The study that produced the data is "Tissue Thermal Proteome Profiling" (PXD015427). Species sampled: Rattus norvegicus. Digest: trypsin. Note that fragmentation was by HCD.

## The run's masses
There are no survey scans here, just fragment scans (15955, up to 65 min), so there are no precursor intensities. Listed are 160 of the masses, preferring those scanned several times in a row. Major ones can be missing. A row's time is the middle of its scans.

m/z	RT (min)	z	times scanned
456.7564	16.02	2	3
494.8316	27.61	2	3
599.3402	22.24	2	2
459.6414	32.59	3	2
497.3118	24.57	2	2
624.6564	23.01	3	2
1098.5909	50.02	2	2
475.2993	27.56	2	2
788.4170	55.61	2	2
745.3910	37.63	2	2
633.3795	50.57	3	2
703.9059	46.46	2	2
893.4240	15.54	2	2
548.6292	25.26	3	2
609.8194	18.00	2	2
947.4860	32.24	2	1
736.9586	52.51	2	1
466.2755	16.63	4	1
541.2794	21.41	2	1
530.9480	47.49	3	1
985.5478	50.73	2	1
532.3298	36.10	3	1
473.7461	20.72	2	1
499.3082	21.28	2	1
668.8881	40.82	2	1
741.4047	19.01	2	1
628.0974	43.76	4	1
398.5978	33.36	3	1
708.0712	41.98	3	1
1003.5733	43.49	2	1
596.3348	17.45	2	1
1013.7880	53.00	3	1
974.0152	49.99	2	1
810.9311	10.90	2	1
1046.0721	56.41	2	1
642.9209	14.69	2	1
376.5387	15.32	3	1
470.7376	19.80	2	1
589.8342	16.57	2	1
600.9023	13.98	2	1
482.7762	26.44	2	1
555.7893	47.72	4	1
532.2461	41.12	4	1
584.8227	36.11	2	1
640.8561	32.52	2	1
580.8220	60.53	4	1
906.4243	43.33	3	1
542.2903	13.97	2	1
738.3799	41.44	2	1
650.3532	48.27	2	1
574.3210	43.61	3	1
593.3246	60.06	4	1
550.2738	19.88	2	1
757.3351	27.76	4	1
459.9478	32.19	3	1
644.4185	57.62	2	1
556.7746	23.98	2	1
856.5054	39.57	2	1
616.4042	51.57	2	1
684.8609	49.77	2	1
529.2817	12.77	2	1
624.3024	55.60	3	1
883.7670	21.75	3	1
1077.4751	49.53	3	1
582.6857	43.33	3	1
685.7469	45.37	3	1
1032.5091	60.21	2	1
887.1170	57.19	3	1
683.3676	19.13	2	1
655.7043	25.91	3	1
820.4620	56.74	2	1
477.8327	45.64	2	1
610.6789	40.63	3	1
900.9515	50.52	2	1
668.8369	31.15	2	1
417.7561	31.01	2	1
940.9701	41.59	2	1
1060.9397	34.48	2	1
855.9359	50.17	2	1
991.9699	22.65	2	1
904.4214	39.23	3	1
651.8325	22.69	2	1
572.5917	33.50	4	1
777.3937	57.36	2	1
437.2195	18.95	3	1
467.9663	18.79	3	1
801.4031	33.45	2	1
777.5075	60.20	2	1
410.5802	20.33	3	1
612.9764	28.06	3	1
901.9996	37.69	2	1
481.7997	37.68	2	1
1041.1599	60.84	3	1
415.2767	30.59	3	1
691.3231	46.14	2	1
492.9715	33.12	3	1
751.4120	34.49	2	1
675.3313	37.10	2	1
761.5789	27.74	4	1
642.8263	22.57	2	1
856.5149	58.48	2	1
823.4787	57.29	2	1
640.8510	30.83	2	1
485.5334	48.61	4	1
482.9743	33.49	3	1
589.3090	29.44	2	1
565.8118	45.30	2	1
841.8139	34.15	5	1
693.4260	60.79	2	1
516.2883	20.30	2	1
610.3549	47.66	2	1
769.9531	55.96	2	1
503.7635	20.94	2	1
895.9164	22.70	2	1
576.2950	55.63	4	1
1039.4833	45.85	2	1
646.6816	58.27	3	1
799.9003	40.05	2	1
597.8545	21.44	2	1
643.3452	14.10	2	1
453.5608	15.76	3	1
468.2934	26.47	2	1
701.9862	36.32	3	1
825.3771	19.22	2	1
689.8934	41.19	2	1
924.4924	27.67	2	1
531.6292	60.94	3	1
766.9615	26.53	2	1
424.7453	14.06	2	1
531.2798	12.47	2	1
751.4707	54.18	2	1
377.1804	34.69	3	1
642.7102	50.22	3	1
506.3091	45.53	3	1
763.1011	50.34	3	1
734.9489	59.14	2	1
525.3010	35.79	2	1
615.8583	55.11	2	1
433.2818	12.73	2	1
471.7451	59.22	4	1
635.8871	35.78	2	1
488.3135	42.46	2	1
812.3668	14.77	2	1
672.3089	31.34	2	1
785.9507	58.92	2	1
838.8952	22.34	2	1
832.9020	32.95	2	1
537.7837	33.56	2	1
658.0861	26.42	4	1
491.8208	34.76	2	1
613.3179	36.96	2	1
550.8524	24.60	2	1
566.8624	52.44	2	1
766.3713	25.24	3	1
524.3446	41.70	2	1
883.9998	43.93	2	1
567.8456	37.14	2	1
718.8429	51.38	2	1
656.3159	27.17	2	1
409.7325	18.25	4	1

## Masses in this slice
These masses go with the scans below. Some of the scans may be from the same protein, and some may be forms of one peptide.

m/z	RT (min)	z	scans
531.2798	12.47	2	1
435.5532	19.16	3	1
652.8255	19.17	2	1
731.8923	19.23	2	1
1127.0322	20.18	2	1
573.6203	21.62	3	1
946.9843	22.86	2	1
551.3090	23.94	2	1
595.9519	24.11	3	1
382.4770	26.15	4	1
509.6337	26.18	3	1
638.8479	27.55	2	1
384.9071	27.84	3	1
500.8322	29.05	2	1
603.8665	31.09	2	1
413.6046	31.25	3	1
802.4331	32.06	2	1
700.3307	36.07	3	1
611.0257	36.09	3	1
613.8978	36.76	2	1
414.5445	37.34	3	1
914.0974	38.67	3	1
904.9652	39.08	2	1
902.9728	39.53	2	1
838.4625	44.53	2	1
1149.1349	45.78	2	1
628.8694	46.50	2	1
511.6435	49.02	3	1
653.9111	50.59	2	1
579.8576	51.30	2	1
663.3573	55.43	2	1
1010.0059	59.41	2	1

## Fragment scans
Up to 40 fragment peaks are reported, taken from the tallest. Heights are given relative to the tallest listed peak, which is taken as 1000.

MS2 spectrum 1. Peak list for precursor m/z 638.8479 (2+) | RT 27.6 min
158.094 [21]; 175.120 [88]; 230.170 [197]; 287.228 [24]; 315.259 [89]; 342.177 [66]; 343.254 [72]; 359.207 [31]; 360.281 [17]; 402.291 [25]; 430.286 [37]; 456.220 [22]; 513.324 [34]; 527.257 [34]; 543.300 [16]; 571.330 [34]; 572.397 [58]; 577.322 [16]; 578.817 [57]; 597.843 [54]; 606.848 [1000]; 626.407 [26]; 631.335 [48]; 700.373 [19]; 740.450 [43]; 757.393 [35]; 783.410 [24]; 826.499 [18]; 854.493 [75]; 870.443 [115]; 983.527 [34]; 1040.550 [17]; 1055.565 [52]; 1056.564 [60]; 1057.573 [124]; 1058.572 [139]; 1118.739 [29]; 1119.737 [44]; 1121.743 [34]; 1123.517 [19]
Assignments: {"606.848": "prec-CH4SO++", "230.170": "intact tag", "870.443": "y8-CH4SO", "315.259": "a1", "175.120": "y1", "854.493": "b6-CH4SO", "343.254": "b1", "342.177": "y3-NH3", "740.450": "b5-CH4SO", "430.286": "b2", "513.324": "b3-CH4SO", "359.207": "y3", "626.407": "b4-CH4SO", "402.291": "a2", "783.410": "y7-CH4SO", "456.220": "y4-NH3", "158.094": "y1-NH3", "700.373": "y6", "577.322": "b3"}
Leading candidate: [TMT6plex]-ISM[Oxidation]INNPSR (confidence 99%)
From: UDP-glucose:glycoprotein glucosyltransferase 1 (Uggt1, Q9JLA3)

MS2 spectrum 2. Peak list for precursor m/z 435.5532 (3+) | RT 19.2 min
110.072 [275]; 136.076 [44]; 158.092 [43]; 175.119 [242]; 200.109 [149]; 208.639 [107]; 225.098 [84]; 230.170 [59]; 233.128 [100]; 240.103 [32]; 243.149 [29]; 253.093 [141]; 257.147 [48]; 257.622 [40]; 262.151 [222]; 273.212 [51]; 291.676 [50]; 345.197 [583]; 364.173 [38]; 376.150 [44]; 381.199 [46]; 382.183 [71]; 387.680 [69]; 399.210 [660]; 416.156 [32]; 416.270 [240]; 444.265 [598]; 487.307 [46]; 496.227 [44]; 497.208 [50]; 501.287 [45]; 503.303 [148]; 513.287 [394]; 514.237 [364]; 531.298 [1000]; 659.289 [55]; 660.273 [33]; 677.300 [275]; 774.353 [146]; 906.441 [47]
Assignments: {"531.298": "b3", "399.210": "y3", "444.265": "b2", "345.197": "b1", "513.287": "b3-H2O", "514.237": "y4", "677.300": "y5", "110.072": "immonium H", "175.119": "y1", "416.270": "a2", "262.151": "y2", "200.109": "y3++", "503.303": "a3", "774.353": "y6", "253.093": "int(DH)", "225.098": "int(HS)", "382.183": "y3-NH3", "387.680": "y6++", "230.170": "intact tag", "659.289": "y5-H2O", "497.208": "y4-NH3", "906.441": "b6", "381.199": "y3-H2O", "136.076": "immonium Y", "376.150": "int(PYD)", "496.227": "y4-H2O", "158.092": "y1-NH3", "257.622": "y4++", "660.273": "y5-NH3", "416.156": "int(YDH)"}
Leading candidate: [TMT6plex]-DVSPYDHSR (confidence 99%)
From: Tyrosine-protein phosphatase non-receptor type 2 (Ptpn2, P35233)

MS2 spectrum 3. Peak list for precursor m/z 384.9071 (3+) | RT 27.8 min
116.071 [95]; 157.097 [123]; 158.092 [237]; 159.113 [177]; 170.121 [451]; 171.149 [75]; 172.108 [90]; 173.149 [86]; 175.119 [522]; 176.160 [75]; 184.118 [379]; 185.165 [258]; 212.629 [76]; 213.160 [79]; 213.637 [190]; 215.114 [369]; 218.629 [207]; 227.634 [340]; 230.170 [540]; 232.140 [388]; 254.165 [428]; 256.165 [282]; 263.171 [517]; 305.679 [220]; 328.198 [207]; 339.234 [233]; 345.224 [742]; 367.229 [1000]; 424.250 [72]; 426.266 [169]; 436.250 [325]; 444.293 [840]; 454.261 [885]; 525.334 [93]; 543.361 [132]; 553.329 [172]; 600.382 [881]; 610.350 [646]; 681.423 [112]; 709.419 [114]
Assignments: {"367.229": "b1", "454.261": "b2", "600.382": "y6", "444.293": "y4", "345.224": "y3", "610.350": "b4", "230.170": "intact tag", "175.119": "y1", "232.140": "y2", "184.118": "b1++", "215.114": "y2-NH3", "227.634": "b2++", "436.250": "b2-H2O", "256.165": "int(VGV)", "185.165": "int(VI-CO)", "158.092": "y1-NH3", "339.234": "a1", "305.679": "b4++", "328.198": "y3-NH3", "218.629": "b2-H2O++", "553.329": "b3", "426.266": "a2", "543.361": "y5", "157.097": "int(VG)", "709.419": "b5", "681.423": "a5", "525.334": "a3", "213.160": "int(VI)"}
Leading candidate: [TMT6plex]-HSVGVVIGR (confidence 99%)
From: Far upstream element-binding protein 2 (Khsrp, Q99PF5)

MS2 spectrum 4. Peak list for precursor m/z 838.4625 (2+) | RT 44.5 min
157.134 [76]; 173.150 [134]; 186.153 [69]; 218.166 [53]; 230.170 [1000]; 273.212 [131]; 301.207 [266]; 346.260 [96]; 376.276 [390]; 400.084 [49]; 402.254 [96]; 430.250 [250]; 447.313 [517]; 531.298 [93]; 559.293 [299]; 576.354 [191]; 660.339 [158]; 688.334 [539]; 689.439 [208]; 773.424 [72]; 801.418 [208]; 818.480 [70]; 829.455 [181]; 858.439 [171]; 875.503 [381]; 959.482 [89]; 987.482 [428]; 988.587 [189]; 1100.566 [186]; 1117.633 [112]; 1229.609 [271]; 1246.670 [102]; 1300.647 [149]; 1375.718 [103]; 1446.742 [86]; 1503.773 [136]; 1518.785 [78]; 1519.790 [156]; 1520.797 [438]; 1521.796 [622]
Assignments: {"230.170": "intact tag", "688.334": "b4", "447.313": "y2", "987.482": "b7", "376.276": "y1", "875.503": "y6", "559.293": "b3", "1229.609": "b9", "301.207": "b1", "430.250": "b2", "689.439": "y4", "801.418": "b5", "576.354": "y3", "988.587": "y7", "1100.566": "b8", "829.455": "prec-H2O++", "858.439": "b6", "660.339": "a4", "1300.647": "b10", "273.212": "a1", "1117.633": "y8", "1375.718": "y10", "1246.670": "y9", "402.254": "a2", "531.298": "a3", "959.482": "a7", "773.424": "a5", "818.480": "y5"}
Leading candidate: [TMT6plex]-AEEELGELEAK[TMT6plex] (confidence 99%)
From: Structural maintenance of chromosomes protein 3 (Smc3, P97690)

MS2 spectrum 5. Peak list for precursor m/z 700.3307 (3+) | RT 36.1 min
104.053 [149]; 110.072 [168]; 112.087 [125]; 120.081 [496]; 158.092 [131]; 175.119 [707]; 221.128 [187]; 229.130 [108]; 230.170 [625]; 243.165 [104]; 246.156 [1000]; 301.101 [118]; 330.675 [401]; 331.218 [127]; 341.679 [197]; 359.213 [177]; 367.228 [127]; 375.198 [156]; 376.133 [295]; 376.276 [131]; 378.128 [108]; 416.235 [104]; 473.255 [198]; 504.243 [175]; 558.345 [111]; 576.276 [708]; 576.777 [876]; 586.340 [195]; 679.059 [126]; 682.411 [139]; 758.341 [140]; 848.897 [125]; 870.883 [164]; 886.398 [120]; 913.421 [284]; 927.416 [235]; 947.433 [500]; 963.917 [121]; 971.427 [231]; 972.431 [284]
Assignments: {"246.156": "y2", "576.777": "y9++ iso1", "576.276": "y9++", "175.119": "y1", "230.170": "intact tag", "947.433": "b7", "120.081": "immonium F", "330.675": "y5++", "473.255": "b3", "586.340": "b4", "359.213": "b1", "504.243": "y4", "375.198": "y3", "104.053": "immonium M", "758.341": "y6-NH3", "158.092": "y1-NH3", "331.218": "a1", "112.087": "immonium R-NH3", "886.398": "y7-NH3", "558.345": "a4", "229.130": "y2-NH3", "416.235": "b2"}
Leading candidate: [TMT6plex]-EGGIDMDTFQDREEAR picked at isotope +1 (confidence 99%)
From: General transcription factor IIE subunit 1 (Gtf2e1, A6IR94)

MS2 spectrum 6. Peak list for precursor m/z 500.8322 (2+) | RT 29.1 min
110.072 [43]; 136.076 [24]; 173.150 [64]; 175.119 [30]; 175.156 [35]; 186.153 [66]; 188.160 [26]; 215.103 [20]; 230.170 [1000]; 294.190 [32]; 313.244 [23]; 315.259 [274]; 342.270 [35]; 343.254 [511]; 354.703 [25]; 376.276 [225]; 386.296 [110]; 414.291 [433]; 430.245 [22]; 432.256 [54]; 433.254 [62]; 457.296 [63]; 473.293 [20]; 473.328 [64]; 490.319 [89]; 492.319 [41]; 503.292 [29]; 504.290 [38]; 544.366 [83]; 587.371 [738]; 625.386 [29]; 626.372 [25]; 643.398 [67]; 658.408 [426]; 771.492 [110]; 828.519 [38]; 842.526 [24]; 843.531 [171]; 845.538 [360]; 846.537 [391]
Assignments: no ion series assigned
Leading candidate: no confident match

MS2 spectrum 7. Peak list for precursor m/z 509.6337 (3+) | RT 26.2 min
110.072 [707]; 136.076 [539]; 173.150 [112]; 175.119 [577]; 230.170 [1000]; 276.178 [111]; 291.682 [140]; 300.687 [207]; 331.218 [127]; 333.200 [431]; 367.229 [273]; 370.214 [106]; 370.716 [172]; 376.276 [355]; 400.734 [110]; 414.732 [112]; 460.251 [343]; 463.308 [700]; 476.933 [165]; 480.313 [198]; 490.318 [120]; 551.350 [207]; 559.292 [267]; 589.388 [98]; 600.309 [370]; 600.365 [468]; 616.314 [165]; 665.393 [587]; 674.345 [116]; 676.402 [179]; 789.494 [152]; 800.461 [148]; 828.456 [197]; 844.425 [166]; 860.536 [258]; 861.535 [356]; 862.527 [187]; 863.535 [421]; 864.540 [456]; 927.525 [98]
Assignments: {"230.170": "intact tag", "110.072": "immonium H", "463.308": "y2", "665.393": "b4", "136.076": "immonium Y", "600.365": "y3", "333.200": "b4++", "376.276": "y1", "367.229": "b1", "300.687": "y3++", "551.350": "b3", "480.313": "b2", "828.456": "b5", "800.461": "a5", "291.682": "y3-H2O++", "414.732": "b5++", "276.178": "b3++", "927.525": "b6"}
Leading candidate: [TMT6plex]-HLANYVHSK[TMT6plex] (confidence 99%)
From: Alpha-galactosidase (Gla, A6IVG1)

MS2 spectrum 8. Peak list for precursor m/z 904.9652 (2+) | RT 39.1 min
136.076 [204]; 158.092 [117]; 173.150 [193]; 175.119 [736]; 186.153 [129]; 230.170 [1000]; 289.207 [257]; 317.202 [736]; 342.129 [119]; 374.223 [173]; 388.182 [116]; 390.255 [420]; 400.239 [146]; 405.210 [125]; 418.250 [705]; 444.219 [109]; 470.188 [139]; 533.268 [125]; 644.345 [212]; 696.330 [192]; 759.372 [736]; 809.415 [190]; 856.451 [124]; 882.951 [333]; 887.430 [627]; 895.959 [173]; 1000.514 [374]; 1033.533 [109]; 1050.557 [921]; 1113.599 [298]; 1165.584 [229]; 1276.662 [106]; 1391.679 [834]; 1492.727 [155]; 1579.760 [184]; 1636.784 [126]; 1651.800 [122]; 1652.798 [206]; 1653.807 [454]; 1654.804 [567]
Assignments: {"230.170": "intact tag", "1050.557": "y8", "1391.679": "y11", "175.119": "y1", "317.202": "b1", "759.372": "b5", "418.250": "b2", "887.430": "b6", "390.255": "a2", "1000.514": "b7", "1113.599": "b8", "289.207": "a1", "1165.584": "y9", "644.345": "b4", "136.076": "immonium Y", "696.330": "y5", "809.415": "y6", "895.959": "prec-H2O++", "1492.727": "y12", "400.239": "b2-H2O", "470.188": "int(PEDQ)", "405.210": "y3", "533.268": "y4", "342.129": "int(PED)", "158.092": "y1-NH3", "388.182": "y3-NH3", "1033.533": "y8-NH3", "1276.662": "b9"}
Leading candidate: [TMT6plex]-STPEDQILYQTER (confidence 99%)
From: Malectin (Mlec, Q5FVQ4)

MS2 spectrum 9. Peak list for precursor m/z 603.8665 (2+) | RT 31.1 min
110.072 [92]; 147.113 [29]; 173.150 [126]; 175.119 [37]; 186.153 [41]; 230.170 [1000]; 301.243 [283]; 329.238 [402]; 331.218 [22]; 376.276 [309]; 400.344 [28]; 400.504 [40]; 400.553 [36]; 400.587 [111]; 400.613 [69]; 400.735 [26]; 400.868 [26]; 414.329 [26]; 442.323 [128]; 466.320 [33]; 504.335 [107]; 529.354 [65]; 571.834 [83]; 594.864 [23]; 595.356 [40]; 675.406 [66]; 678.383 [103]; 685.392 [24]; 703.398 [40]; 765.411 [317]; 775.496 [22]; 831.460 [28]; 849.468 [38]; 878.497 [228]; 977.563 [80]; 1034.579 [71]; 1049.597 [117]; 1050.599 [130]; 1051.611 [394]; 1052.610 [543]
Assignments: no ion series assigned
Leading candidate: not identified

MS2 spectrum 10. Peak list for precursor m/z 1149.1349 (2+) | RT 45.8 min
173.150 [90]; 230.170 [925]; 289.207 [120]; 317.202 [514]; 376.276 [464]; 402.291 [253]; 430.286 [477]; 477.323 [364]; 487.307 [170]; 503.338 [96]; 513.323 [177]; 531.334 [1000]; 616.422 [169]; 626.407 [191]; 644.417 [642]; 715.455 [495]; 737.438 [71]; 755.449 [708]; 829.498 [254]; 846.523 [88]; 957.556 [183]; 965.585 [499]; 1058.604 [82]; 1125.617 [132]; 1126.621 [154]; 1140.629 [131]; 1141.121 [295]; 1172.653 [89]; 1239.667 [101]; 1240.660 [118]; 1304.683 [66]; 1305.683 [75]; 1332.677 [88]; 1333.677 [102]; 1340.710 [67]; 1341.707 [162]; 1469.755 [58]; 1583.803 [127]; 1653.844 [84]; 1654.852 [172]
Assignments: no ion series assigned
Leading candidate: no reliable match

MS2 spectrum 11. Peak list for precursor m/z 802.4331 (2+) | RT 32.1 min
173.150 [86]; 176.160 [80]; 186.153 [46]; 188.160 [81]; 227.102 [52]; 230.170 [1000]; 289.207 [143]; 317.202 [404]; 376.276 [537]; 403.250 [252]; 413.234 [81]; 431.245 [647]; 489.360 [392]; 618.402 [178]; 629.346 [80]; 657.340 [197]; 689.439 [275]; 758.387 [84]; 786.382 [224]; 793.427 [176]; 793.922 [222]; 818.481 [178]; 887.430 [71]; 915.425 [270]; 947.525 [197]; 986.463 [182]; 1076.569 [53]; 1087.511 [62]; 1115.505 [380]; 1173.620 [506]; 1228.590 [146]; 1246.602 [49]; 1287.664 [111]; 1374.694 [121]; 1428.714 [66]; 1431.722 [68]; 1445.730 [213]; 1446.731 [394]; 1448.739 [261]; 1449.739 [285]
Assignments: {"230.170": "intact tag", "431.245": "b2", "376.276": "y1", "1173.620": "y8", "317.202": "b1", "489.360": "y2", "1115.505": "b8", "689.439": "y4", "915.425": "b6", "403.250": "a2", "786.382": "b5", "793.922": "prec-NH3++", "657.340": "b4", "947.525": "y6", "986.463": "b7", "618.402": "y3", "818.481": "y5", "793.427": "prec-H2O++", "1228.590": "b9", "289.207": "a1", "1287.664": "y9", "758.387": "a5", "413.234": "b2-H2O", "629.346": "a4", "887.430": "a6", "1087.511": "a8", "1076.569": "y7", "227.102": "int(PE)"}
Leading candidate: [TMT6plex]-SNPEEEAELK[TMT6plex] (confidence 99%)
From: BAG family molecular chaperone regulator 1 (Bag1, B0K019)

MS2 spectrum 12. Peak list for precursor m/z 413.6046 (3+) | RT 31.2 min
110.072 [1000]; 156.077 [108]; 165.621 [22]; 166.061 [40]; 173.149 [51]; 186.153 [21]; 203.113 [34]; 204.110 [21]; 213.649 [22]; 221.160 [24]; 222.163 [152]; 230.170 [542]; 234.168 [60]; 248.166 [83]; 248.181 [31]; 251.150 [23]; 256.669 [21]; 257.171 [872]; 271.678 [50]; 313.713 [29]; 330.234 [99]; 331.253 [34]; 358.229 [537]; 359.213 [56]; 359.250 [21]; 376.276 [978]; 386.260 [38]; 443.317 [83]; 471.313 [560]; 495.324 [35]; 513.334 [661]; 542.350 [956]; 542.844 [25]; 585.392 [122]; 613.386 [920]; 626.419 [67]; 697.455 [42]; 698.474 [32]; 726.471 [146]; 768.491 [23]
Assignments: {"110.072": "immonium H", "376.276": "y1", "542.350": "b3", "613.386": "b4", "257.171": "y2++", "513.334": "y2", "471.313": "b2", "230.170": "intact tag", "358.229": "b1", "726.471": "b5", "585.392": "a4", "330.234": "a1", "443.317": "a2", "626.419": "y3", "697.455": "y4", "495.324": "y2-H2O", "698.474": "a5", "313.713": "y3++", "768.491": "y5", "251.150": "int(IH)", "359.250": "y1-NH3"}
Leading candidate: [TMT6plex]-QIAAIHK[TMT6plex] (confidence 99%)
From: Structural maintenance of chromosomes protein 3 (Smc3, P97690)

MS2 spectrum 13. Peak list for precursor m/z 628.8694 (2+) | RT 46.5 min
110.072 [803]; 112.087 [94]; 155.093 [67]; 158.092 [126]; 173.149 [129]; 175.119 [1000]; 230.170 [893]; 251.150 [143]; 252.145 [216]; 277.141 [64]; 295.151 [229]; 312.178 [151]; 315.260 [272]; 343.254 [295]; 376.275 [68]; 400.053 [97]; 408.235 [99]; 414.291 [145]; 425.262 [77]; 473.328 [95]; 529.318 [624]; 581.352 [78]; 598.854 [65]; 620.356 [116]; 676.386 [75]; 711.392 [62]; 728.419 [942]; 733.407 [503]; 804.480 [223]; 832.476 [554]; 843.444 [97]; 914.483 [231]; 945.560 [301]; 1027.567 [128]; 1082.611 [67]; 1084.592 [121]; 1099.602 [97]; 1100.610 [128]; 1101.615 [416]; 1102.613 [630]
Assignments: {"175.119": "y1", "728.419": "y6", "230.170": "intact tag", "110.072": "immonium H", "529.318": "b3", "832.476": "b6", "733.407": "b5", "945.560": "b7", "343.254": "b1", "315.260": "a1", "914.483": "y8", "295.151": "y2-NH3", "804.480": "a6", "312.178": "y2", "414.291": "b2", "251.150": "int(LH)", "158.092": "y1-NH3", "620.356": "prec-NH3++", "408.235": "y3-NH3", "843.444": "y7", "112.087": "immonium R-NH3", "581.352": "y5", "425.262": "y3", "676.386": "b4", "1082.611": "b8", "711.392": "y6-NH3"}
Leading candidate: [TMT6plex]-LADFGVLHR (confidence 99%)
From: threonine--tRNA ligase (Tars1, A0A0G2K9V6) (or a close relative)

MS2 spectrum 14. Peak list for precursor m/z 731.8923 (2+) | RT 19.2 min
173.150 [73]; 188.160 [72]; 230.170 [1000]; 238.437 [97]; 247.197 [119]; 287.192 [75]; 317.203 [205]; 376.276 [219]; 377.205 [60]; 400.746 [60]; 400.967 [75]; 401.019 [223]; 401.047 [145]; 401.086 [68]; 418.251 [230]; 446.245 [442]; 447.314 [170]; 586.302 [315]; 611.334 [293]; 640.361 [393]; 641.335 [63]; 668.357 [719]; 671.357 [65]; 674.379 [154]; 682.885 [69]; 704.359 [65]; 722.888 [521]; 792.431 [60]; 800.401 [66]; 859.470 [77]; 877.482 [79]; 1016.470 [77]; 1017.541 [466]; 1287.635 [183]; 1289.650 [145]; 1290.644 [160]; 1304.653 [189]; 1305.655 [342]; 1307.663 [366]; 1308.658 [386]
Assignments: {"230.170": "intact tag", "722.888": "prec-H2O++", "1017.541": "y7", "446.245": "b2", "418.251": "a2", "376.276": "y1", "317.203": "b1", "447.314": "y2", "1016.470": "b7", "800.401": "b5", "671.357": "b4", "792.431": "y5"}
Leading candidate: [TMT6plex]-SEPQESEAK[TMT6plex] (confidence 99%)
From: Neural cell adhesion molecule 1 (Ncam1, P13596)

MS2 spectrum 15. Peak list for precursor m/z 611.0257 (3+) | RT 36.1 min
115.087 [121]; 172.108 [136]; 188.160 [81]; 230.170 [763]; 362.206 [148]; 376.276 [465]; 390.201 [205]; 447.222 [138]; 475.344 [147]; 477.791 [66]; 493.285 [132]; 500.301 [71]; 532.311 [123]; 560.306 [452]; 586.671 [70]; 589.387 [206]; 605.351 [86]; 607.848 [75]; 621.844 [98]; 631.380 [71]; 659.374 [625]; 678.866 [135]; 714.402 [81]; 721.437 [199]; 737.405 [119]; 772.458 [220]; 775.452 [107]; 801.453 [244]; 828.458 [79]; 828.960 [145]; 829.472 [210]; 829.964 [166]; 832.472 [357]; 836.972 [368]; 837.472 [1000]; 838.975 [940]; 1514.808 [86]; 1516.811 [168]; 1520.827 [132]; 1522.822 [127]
Assignments: {"230.170": "intact tag", "659.374": "b4", "376.276": "y1", "560.306": "b3", "832.472": "y6", "772.458": "b5", "829.472": "b6", "589.387": "y3", "390.201": "b1", "721.437": "y12++", "362.206": "a1", "475.344": "y2", "447.222": "b2", "678.866": "b11++", "493.285": "y7-NH3++", "532.311": "a3", "775.452": "y5", "621.844": "b10++", "605.351": "prec-NH3+++", "500.301": "b7++", "631.380": "a4"}
Leading candidate: [TMT6plex]-C[Carbamidomethyl]GLVIGR[Methyl]GGENVK[TMT6plex] (confidence 90%)
From: Far upstream element-binding protein 2 (Khsrp, Q99PF5)

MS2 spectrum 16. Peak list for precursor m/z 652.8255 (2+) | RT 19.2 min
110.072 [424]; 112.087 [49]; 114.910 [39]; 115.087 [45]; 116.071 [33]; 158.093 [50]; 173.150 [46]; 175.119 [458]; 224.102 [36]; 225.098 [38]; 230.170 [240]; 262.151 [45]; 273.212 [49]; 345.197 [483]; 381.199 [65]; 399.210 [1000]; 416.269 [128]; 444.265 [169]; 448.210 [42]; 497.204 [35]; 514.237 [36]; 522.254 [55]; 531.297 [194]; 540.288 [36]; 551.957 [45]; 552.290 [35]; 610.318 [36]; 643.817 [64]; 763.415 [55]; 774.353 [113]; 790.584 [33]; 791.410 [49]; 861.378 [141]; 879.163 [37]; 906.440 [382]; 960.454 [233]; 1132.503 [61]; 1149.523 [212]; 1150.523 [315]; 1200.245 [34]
The same neutral mass as scan 2, at another charge and at about the same time. The peaks in common include that scan's b2, b3, b6, y1, y2, y3, y4 and y6.
Assignments: {"399.210": "y3", "345.197": "b1", "175.119": "y1", "110.072": "immonium H", "906.440": "b6", "230.170": "intact tag", "960.454": "y8", "531.297": "b3", "444.265": "b2", "861.378": "y7", "416.269": "a2", "774.353": "y6", "381.199": "y3-H2O", "643.817": "prec-H2O++", "522.254": "b7++", "763.415": "a5", "158.093": "y1-NH3", "112.087": "immonium R-NH3", "791.410": "b5", "262.151": "y2", "225.098": "int(HS)", "514.237": "y4"}
Leading candidate: [TMT6plex]-DVSPYDHSR (confidence 99%)
From: Tyrosine-protein phosphatase non-receptor type 2 (Ptpn2, P35233)

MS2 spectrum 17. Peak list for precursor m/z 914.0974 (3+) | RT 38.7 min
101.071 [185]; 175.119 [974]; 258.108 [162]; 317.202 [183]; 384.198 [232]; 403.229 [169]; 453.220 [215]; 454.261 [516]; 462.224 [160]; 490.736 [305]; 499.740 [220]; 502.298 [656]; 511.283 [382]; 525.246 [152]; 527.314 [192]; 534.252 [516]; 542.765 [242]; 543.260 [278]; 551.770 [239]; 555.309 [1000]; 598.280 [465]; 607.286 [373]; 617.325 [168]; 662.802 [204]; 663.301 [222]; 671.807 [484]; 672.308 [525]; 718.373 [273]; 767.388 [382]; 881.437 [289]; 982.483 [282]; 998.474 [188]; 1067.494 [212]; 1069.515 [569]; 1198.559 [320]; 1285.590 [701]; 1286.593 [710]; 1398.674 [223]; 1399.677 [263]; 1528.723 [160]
Assignments: {"555.309": "b3", "175.119": "y1", "1286.593": "y11 iso1", "1285.590": "y11", "502.298": "y4", "1069.515": "y9", "672.308": "b11++ iso1", "534.252": "b9-H2O++", "454.261": "b2", "671.807": "b11++", "598.280": "b10-H2O++", "767.388": "b5", "607.286": "b10++", "1198.559": "y10", "490.736": "b8-H2O++", "881.437": "y7", "982.483": "y8", "543.260": "b9++", "718.373": "y6", "1399.677": "y12 iso1", "384.198": "b5++", "1398.674": "y12", "663.301": "b11-H2O++ iso1", "499.740": "b8++", "1067.494": "b9-H2O", "662.802": "b11-H2O++", "527.314": "a3", "998.474": "b8", "101.071": "immonium Q", "317.202": "b1", "403.229": "y3", "617.325": "y5", "258.108": "int(QE)", "462.224": "b7-H2O++"}
Leading candidate: [TMT6plex]-SHTPDSSGSQELSESTYTDVLDR (confidence 99%)
From: Marginal zone B- and B1-cell-specific protein (Mzb1, Q561R0)

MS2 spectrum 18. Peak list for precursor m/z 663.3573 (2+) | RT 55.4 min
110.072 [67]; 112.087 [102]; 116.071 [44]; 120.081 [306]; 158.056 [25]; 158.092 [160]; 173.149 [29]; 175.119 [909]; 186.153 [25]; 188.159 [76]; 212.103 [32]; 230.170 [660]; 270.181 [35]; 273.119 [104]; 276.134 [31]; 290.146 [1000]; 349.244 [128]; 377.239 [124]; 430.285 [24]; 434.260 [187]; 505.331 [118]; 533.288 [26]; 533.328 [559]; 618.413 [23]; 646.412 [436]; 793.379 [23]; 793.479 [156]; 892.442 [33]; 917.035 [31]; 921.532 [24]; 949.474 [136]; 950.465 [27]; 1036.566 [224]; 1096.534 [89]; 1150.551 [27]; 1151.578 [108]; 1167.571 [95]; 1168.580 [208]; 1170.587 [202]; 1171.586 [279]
Assignments: {"290.146": "y2", "175.119": "y1", "230.170": "intact tag", "533.328": "b3", "646.412": "b4", "120.081": "immonium F", "1036.566": "b7", "434.260": "b2", "158.092": "y1-NH3", "793.479": "b5", "949.474": "y8", "349.244": "a1", "377.239": "b1", "505.331": "a3", "273.119": "y2-NH3", "112.087": "immonium R-NH3", "270.181": "int(GVL)", "276.134": "int(FQ)", "921.532": "b6", "618.413": "a4", "793.379": "y6"}
Leading candidate: [TMT6plex]-FGVLFQDDR (confidence 99%)
From: Costars family protein ABRACL (Abracl, A6JP92)

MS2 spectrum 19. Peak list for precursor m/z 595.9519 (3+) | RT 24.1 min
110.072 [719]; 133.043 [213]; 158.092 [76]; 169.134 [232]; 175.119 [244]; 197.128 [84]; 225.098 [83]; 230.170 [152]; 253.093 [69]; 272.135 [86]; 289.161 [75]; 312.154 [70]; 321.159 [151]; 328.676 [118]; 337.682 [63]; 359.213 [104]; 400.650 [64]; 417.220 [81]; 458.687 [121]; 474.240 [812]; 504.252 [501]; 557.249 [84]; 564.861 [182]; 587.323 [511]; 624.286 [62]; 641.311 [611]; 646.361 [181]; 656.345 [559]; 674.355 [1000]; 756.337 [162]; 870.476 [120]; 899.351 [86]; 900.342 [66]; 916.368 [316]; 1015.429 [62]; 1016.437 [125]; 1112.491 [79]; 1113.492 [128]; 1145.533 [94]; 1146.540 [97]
Assignments: {"674.355": "b4", "474.240": "b2", "110.072": "immonium H", "641.311": "y5", "656.345": "b4-H2O", "587.323": "b3", "504.252": "y4", "916.368": "y7", "175.119": "y1", "169.134": "int(PV-CO)", "133.043": "immonium C(cam)", "646.361": "a4", "756.337": "y6", "230.170": "intact tag", "321.159": "y5++", "458.687": "y7++", "870.476": "b6", "359.213": "b1", "1146.540": "b8 iso1", "1145.533": "b8", "272.135": "y2-NH3", "197.128": "int(PV)", "225.098": "int(HS)", "417.220": "y3", "1112.491": "y9", "158.092": "y1-NH3", "289.161": "y2", "312.154": "y5-H2O++", "253.093": "int(DH)", "1015.429": "y8", "624.286": "y5-NH3"}
Leading candidate: [TMT6plex]-EDLSPVC[Carbamidomethyl]DHSQNR (confidence 99%)
From: a variant or close relative of Tyrosine-protein phosphatase non-receptor type 2 (Ptpn2, P35233)

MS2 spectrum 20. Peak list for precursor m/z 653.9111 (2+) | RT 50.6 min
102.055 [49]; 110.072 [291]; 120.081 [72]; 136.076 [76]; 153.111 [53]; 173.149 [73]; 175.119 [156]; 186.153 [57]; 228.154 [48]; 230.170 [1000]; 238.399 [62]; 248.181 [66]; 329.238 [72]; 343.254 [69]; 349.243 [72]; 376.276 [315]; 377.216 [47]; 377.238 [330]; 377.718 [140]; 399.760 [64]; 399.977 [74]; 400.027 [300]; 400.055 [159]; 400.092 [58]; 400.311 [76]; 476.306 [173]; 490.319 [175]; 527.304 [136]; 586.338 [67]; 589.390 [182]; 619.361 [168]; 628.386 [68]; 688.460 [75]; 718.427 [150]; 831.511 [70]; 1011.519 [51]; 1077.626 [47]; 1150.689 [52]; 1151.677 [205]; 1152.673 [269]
Assignments: {"230.170": "intact tag", "377.238": "b1", "376.276": "y1", "589.390": "b3", "490.319": "y2", "476.306": "b2", "619.361": "y3", "718.427": "y4", "688.460": "b4", "349.243": "a1", "120.081": "immonium F", "831.511": "y5", "102.055": "immonium E"}
Leading candidate: [TMT6plex]-FVLVENK[TMT6plex] (confidence 99%)
From: Starch-binding domain-containing protein 1 (Stbd1, Q5FVN1)

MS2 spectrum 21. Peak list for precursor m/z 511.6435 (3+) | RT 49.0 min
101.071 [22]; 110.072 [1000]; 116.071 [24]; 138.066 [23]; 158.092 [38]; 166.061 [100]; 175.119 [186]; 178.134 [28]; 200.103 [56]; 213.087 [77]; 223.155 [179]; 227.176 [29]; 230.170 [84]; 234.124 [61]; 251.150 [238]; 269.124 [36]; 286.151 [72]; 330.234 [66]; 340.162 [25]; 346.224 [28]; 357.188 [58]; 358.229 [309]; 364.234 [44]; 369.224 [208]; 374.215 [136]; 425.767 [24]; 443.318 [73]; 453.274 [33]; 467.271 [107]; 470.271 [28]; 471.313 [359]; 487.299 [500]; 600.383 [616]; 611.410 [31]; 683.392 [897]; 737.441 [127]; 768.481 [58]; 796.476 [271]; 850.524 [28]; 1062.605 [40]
Assignments: {"110.072": "immonium H", "683.392": "b4", "600.383": "y5", "487.299": "y4", "471.313": "b2", "358.229": "b1", "796.476": "b5", "251.150": "int(IH)", "369.224": "y6++", "175.119": "y1", "223.155": "int(IH-CO)", "374.215": "y3", "737.441": "y6", "467.271": "b6++", "230.170": "intact tag", "213.087": "int(PD)", "443.318": "a2", "286.151": "y2-NH3", "330.234": "a1", "357.188": "y3-NH3", "768.481": "a5", "200.103": "int(AQ)", "364.234": "int(IHL)", "1062.605": "y9", "158.092": "y1-NH3", "227.176": "int(LL)", "470.271": "y4-NH3", "850.524": "y7", "425.767": "y7++", "101.071": "immonium Q"}
Leading candidate: [TMT6plex]-QLPDIHLLAQR (confidence 99%)
From: Prostaglandin G/H synthase 1 (Ptgs1, Q63921)

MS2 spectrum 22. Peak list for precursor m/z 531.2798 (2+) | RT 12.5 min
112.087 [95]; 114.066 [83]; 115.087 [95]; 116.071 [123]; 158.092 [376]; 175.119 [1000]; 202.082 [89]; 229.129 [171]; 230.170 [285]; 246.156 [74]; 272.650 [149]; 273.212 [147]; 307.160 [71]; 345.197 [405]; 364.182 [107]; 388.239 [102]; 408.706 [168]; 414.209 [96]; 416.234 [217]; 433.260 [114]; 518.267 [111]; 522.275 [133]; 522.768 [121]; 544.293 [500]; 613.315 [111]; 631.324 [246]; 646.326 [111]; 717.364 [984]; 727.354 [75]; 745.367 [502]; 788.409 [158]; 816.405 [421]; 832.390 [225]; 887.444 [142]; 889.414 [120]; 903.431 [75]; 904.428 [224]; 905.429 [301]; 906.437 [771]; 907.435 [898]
Assignments: {"175.119": "y1", "717.364": "y7", "745.367": "b5", "544.293": "b3", "816.405": "b6", "345.197": "b1", "158.092": "y1-NH3", "230.170": "intact tag", "631.324": "b4", "416.234": "b2", "229.129": "y2-NH3", "788.409": "a6", "887.444": "b7", "522.275": "prec-H2O++", "522.768": "prec-NH3++", "646.326": "y6", "613.315": "b4-H2O", "518.267": "y5", "388.239": "a2", "414.209": "y4-NH3", "112.087": "immonium R-NH3", "202.082": "int(SN)", "727.354": "b5-H2O", "246.156": "y2"}
Leading candidate: [TMT6plex]-DAQSNAAR (confidence 99%)
From: ATP-dependent RNA helicase A (Dhx9, A0A8I6ABZ7)

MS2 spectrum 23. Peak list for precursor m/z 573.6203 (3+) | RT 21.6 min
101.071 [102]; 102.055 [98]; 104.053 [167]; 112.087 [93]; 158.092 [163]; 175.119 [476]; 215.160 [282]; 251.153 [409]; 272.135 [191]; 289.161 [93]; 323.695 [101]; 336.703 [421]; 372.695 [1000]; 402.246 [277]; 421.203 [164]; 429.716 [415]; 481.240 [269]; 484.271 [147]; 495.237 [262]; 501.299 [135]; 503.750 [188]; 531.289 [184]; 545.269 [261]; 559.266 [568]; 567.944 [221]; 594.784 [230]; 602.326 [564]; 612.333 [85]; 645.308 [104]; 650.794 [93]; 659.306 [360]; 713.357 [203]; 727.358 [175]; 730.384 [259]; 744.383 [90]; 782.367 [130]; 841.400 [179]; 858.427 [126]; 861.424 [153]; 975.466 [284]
Assignments: {"372.695": "b4++", "559.266": "b7++", "602.326": "y5", "175.119": "y1", "429.716": "b5++", "251.153": "b2++", "659.306": "b9++", "975.466": "y8", "402.246": "y3", "495.237": "b6++", "730.384": "y6", "594.784": "b8++", "567.944": "prec-NH3+++", "713.357": "y6-NH3", "272.135": "y2-NH3", "531.289": "y4", "841.400": "b5-NH3", "727.358": "b4-NH3", "104.053": "immonium M", "421.203": "b5-NH3++", "158.092": "y1-NH3", "861.424": "y7", "484.271": "b2-NH3", "501.299": "b2", "858.427": "b5", "101.071": "immonium Q", "102.055": "immonium E", "112.087": "immonium R-NH3", "289.161": "y2", "650.794": "b9-NH3++", "744.383": "b4", "612.333": "b3-NH3"}
Leading candidate: [TMT6plex]-RDQDNMQAELNR (confidence 99%)
From: Kinesin-1 heavy chain (Kif5b, Q2PQA9)

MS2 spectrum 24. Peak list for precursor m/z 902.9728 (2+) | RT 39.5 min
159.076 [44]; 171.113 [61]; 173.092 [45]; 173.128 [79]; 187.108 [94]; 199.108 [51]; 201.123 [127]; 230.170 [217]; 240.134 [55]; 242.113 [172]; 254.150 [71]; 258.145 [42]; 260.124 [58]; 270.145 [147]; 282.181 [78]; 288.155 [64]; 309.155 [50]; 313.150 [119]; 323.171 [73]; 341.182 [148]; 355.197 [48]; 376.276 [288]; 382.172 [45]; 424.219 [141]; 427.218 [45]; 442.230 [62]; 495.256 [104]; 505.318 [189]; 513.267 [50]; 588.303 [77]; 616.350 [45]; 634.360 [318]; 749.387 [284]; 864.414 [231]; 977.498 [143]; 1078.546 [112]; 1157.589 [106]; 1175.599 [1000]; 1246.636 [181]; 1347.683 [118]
Assignments: {"1175.599": "y8", "634.360": "y3", "376.276": "y1", "749.387": "y4", "864.414": "y5", "230.170": "intact tag", "505.318": "y2", "1246.636": "y9", "242.113": "int(SAT-H2O)", "341.182": "int(ATAP)", "270.145": "int(TAP)", "977.498": "y6", "201.123": "int(SL)", "1347.683": "y10", "1078.546": "y7", "1157.589": "y8-H2O", "187.108": "b2", "173.128": "int(SL-CO)", "282.181": "b3-H2O", "588.303": "y8++", "288.155": "int(SLS)", "171.113": "int(PT-CO)", "260.124": "int(SAT)", "199.108": "int(PT)", "173.092": "int(AT)", "616.350": "y3-H2O", "427.218": "int(PTLD)", "159.076": "int(SA)"}
Leading candidate: VSLSATAPTLDDEEK[TMT6plex] (confidence 99%)
From: Marginal zone B- and B1-cell-specific protein (Mzb1, Q561R0)

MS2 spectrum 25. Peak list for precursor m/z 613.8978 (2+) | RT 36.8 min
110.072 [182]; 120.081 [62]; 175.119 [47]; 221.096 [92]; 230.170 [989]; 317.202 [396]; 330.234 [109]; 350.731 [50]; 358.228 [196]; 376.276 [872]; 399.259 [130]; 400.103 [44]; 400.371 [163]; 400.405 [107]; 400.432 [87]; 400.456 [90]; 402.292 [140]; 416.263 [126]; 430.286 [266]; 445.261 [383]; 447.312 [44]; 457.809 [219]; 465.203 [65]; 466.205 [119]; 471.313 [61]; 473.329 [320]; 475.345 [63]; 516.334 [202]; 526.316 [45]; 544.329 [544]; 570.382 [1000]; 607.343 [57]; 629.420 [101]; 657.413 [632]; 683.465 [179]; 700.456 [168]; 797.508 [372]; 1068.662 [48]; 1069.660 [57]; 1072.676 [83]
Assignments: {"570.382": "y3", "230.170": "intact tag", "376.276": "y1", "657.413": "b4", "544.329": "b3", "445.261": "b2", "473.329": "y2", "516.334": "a3", "358.228": "b1", "683.465": "y4", "330.234": "a1", "629.420": "a4", "526.316": "b3-H2O"}
Leading candidate: [TMT6plex]-QSVLPPK[TMT6plex] (confidence 90%)
From: Hydroxysteroid dehydrogenase-like protein 2 (Hsdl2, Q4V8F9)

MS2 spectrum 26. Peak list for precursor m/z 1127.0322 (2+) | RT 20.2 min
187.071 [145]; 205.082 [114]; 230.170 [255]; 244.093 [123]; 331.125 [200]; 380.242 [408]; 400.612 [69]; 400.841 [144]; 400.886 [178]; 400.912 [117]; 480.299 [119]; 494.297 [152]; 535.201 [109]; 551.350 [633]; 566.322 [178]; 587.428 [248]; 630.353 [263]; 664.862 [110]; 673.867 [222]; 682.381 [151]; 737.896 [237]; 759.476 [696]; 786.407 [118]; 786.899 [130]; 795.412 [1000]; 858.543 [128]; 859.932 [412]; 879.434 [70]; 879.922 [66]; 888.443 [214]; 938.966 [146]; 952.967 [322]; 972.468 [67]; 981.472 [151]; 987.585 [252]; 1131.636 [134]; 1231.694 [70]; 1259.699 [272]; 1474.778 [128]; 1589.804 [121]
Assignments: {"795.412": "b11++", "759.476": "b3", "859.932": "b12++", "952.967": "b14++", "1259.699": "b8", "230.170": "intact tag", "987.585": "b5", "587.428": "b1", "737.896": "b10++", "673.867": "b9++", "888.443": "b13++", "331.125": "y4-H2O", "981.472": "b15++", "187.071": "y2-H2O", "1131.636": "b7", "786.899": "b11-NH3++", "858.543": "b4", "1474.778": "b10", "244.093": "int(QD)", "1589.804": "b11", "786.407": "b11-H2O++", "205.082": "y2", "664.862": "b9-H2O++", "535.201": "y6", "879.434": "b13-H2O++", "972.468": "b15-H2O++", "879.922": "b13-NH3++"}
Leading candidate: [TMT6plex]-K[TMT6plex]GDVEGSQSQDEGEGSGE (confidence 99%)
From: Structural maintenance of chromosomes protein 3 (Smc3, P97690)

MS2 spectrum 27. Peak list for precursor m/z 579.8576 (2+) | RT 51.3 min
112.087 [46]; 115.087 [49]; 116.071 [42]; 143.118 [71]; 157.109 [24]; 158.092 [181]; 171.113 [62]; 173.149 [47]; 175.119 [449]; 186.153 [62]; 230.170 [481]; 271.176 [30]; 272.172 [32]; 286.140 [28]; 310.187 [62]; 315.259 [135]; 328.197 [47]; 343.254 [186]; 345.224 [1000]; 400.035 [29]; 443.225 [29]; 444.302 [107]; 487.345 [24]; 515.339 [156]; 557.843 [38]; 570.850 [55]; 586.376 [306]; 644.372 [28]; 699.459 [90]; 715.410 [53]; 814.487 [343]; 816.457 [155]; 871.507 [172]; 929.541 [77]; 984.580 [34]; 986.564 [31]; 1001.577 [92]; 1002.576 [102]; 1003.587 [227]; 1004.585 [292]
Assignments: {"345.224": "y3", "230.170": "intact tag", "175.119": "y1", "814.487": "b6", "586.376": "b4", "343.254": "b1", "158.092": "y1-NH3", "871.507": "b7", "515.339": "b3", "816.457": "y8", "315.259": "a1", "444.302": "b2", "699.459": "b5", "143.118": "int(GL-CO)", "171.113": "int(GL)", "570.850": "prec-H2O++", "715.410": "y7", "328.197": "y3-NH3", "112.087": "immonium R-NH3", "271.176": "y2-NH3", "443.225": "y4-NH3", "286.140": "int(LDG)", "644.372": "y6", "487.345": "a3", "157.109": "y1-H2O"}
Leading candidate: [TMT6plex]-LTAALDGLR (confidence 99%)
From: Polyamine deacetylase HDAC10 (Hdac10, Q569C4)

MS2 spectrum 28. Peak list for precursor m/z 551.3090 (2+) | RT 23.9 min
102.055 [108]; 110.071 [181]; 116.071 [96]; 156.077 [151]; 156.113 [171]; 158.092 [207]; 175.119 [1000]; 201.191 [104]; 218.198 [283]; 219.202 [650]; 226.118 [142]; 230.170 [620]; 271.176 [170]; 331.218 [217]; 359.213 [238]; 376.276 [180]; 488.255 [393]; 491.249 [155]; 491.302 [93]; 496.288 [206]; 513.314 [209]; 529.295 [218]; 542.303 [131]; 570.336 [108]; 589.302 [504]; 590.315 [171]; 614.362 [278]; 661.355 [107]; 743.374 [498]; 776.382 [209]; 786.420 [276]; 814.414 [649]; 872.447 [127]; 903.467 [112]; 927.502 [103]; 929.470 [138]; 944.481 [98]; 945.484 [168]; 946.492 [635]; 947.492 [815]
Assignments: {"175.119": "y1", "814.414": "b6", "230.170": "intact tag", "589.302": "b3", "743.374": "b5", "488.255": "b2", "614.362": "y6", "786.420": "a6", "359.213": "b1", "331.218": "a1", "513.314": "y5", "158.092": "y1-NH3", "496.288": "y5-NH3", "271.176": "y2-NH3", "226.118": "int(PGA)", "542.303": "prec-H2O++", "102.055": "immonium E", "927.502": "b7"}
Leading candidate: [TMT6plex]-EETPGALR (confidence 99%)
From: Rab3 GTPase-activating protein non-catalytic subunit (Rab3gap2, Q5U1Z0)

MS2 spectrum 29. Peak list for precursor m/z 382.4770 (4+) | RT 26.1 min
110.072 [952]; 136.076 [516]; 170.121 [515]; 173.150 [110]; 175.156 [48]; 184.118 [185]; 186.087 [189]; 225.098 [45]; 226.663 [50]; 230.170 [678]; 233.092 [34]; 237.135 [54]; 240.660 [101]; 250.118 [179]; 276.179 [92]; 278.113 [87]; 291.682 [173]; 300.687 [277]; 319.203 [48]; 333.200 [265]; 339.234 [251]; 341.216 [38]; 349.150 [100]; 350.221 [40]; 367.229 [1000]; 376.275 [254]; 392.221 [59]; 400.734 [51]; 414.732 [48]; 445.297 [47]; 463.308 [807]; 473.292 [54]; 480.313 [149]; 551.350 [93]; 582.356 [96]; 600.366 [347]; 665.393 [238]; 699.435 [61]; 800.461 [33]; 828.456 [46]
The same neutral mass as scan 7, at another charge and at about the same time. Shared peaks include that scan's b4, b4++, b5, b5++, y1, y2, y3 and y3++.
Assignments: {"367.229": "b1", "110.072": "immonium H", "463.308": "y2", "230.170": "intact tag", "136.076": "immonium Y", "600.366": "y3", "300.687": "y3++", "333.200": "b4++", "376.275": "y1", "339.234": "a1", "665.393": "b4", "186.087": "int(AN)", "184.118": "b1++", "250.118": "int(NY-CO)", "291.682": "y3-H2O++", "480.313": "b2", "240.660": "b2++", "349.150": "int(ANY)", "582.356": "y3-H2O", "551.350": "b3", "276.179": "b3++", "278.113": "int(NY)", "699.435": "y4", "237.135": "int(VH)", "414.732": "b5++", "445.297": "y2-H2O", "828.456": "b5", "225.098": "int(HS)", "350.221": "y4++", "341.216": "y4-H2O++", "800.461": "a5"}
Leading candidate: [TMT6plex]-HLANYVHSK[TMT6plex] (confidence 99%)
From: Alpha-galactosidase (Gla, A6IVG1)

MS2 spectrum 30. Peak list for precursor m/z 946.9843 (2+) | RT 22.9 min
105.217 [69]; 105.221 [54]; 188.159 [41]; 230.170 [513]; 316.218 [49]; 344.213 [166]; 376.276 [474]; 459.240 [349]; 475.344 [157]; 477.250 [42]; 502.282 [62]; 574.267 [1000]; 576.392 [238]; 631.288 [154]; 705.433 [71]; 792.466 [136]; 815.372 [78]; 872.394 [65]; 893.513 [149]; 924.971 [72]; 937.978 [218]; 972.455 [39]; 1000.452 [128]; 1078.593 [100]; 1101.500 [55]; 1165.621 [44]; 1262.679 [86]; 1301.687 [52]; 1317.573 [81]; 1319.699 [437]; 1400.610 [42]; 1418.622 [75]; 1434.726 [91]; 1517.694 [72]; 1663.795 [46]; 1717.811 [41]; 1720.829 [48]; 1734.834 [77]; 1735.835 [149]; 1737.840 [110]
Assignments: {"574.267": "b3", "230.170": "intact tag", "376.276": "y1", "1319.699": "y11", "459.240": "b2", "576.392": "y3", "937.978": "prec-H2O++", "344.213": "b1", "475.344": "y2", "631.288": "b4", "893.513": "y6", "792.466": "y5", "1000.452": "b8", "1078.593": "y8", "1434.726": "y12", "1262.679": "y10", "1317.573": "b11", "815.372": "b6", "1418.622": "b12", "1517.694": "b13", "705.433": "y4", "872.394": "b7", "502.282": "y7-H2O++", "1101.500": "b9", "1301.687": "y11-H2O", "316.218": "a1", "1165.621": "y9", "1400.610": "b12-H2O", "972.455": "a8"}
Leading candidate: [TMT6plex]-NDDGPSGQTSETVK[TMT6plex] (confidence 99%)
From: SAFB-like transcription modulator (Sltm, A0A0G2K904)

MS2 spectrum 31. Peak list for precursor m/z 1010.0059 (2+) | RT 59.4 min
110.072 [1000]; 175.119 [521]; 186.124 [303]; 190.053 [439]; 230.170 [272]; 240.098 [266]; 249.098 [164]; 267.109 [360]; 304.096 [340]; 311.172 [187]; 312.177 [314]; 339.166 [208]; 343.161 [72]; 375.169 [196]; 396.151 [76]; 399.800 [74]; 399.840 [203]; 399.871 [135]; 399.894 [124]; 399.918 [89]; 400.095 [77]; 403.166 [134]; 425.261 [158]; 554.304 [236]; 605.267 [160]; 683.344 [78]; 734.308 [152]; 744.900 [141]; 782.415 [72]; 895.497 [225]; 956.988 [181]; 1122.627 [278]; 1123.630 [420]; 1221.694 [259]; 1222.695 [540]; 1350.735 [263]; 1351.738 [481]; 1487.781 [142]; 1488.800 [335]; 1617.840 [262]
Assignments: {"110.072": "immonium H", "175.119": "y1", "190.053": "b1", "267.109": "int(EH)", "304.096": "b2", "312.177": "y2", "1122.627": "y9", "240.098": "b2-CH4SO", "1350.735": "y11", "1221.694": "y10", "554.304": "y4", "895.497": "y7", "339.166": "b3-CH4SO", "375.169": "a3", "249.098": "int(EH-H2O)", "605.267": "b5-CH4SO", "425.261": "y3", "734.308": "b6-CH4SO", "403.166": "b3", "683.344": "y5", "396.151": "int(EHE)", "782.415": "y6", "343.161": "int(NVE)"}
Leading candidate: [Acetyl]-M[Oxidation]NVEHEVNLLVEEIHR (confidence 99%)
From: Costars family protein ABRACL (Abracl, A6JP92)

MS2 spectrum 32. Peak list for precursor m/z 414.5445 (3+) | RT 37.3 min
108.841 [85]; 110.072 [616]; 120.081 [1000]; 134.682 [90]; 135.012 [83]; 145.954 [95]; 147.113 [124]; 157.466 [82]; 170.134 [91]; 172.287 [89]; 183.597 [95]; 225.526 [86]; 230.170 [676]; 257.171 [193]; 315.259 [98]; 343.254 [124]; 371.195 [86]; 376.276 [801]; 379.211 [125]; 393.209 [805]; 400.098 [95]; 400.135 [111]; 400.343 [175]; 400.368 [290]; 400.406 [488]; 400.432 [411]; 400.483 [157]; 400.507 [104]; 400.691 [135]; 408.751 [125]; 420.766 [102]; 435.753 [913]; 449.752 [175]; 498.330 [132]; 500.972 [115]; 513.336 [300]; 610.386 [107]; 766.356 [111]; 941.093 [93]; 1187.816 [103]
Assignments: no ion series assigned
Leading candidate: no reliable match

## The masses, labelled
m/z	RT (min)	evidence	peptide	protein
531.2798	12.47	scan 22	[TMT6plex]-DAQSNAAR	Dhx9
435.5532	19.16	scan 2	[TMT6plex]-DVSPYDHSR	Ptpn2
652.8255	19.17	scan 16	[TMT6plex]-DVSPYDHSR	Ptpn2
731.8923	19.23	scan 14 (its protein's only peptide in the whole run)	[TMT6plex]-SEPQESEAK[TMT6plex]	Ncam1 (rests on one peptide)
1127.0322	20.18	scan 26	[TMT6plex]-K[TMT6plex]GDVEGSQSQDEGEGSGE	Smc3
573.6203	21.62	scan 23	[TMT6plex]-RDQDNMQAELNR	Kif5b
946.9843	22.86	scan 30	[TMT6plex]-NDDGPSGQTSETVK[TMT6plex]	Sltm
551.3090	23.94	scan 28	[TMT6plex]-EETPGALR	Rab3gap2
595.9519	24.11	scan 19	[TMT6plex]-EDLSPVC[Carbamidomethyl]DHSQNR	a variant or close relative of Ptpn2
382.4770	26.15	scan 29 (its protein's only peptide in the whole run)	[TMT6plex]-HLANYVHSK[TMT6plex]	Gla (rests on one peptide)
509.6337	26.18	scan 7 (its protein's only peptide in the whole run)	[TMT6plex]-HLANYVHSK[TMT6plex]	Gla (rests on one peptide)
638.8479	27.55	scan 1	[TMT6plex]-ISM[Oxidation]INNPSR	Uggt1
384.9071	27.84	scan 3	[TMT6plex]-HSVGVVIGR	Khsrp
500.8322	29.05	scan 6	unknown	-
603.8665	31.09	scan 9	unknown	-
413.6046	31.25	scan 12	[TMT6plex]-QIAAIHK[TMT6plex]	Smc3
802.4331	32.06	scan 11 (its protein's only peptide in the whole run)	[TMT6plex]-SNPEEEAELK[TMT6plex]	Bag1 (rests on one peptide)
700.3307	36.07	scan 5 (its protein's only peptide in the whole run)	[TMT6plex]-EGGIDMDTFQDREEAR picked at isotope +1	Gtf2e1 (rests on one peptide)
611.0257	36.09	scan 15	[TMT6plex]-C[Carbamidomethyl]GLVIGR[Methyl]GGENVK[TMT6plex]	Khsrp
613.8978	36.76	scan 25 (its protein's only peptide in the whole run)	[TMT6plex]-QSVLPPK[TMT6plex]	Hsdl2 (rests on one peptide)
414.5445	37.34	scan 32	unknown	-
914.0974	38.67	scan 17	[TMT6plex]-SHTPDSSGSQELSESTYTDVLDR	Mzb1
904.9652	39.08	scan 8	[TMT6plex]-STPEDQILYQTER	Mlec
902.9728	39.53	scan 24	VSLSATAPTLDDEEK[TMT6plex]	Mzb1
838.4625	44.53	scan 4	[TMT6plex]-AEEELGELEAK[TMT6plex]	Smc3
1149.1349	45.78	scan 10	unknown	-
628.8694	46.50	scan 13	[TMT6plex]-LADFGVLHR	Tars1 (or a close relative)
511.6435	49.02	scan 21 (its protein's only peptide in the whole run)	[TMT6plex]-QLPDIHLLAQR	Ptgs1 (rests on one peptide)
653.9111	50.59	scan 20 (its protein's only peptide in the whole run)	[TMT6plex]-FVLVENK[TMT6plex]	Stbd1 (rests on one peptide)
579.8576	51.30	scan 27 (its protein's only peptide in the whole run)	[TMT6plex]-LTAALDGLR	Hdac10 (rests on one peptide)
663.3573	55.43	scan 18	[TMT6plex]-FGVLFQDDR	Abracl
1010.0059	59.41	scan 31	[Acetyl]-M[Oxidation]NVEHEVNLLVEEIHR	Abracl

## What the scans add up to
- Scans 2, 16 and 19: 2 peptides of Tyrosine-protein phosphatase non-receptor type 2 (Ptpn2, P35233) or of its close relatives.
- Scans 3 and 15: 2 peptides of Far upstream element-binding protein 2 (Khsrp, Q99PF5). These scans cover residues 333-341 and 437-449 of its 721 residues.
- Scans 4, 12 and 26: 3 peptides of Structural maintenance of chromosomes protein 3 (Smc3, P97690). These scans cover residues 412-418, 685-695 and 1059-1076 of its 1191 residues.
- Scans 17 and 24: 2 peptides of Marginal zone B- and B1-cell-specific protein (Mzb1, Q561R0). These scans cover residues 24-38 and 70-92 of its 188 residues.
- Scans 18 and 31: 2 peptides of Costars family protein ABRACL (Abracl, A6JP92). These scans cover residues 10-25 and 39-47 of its 90 residues.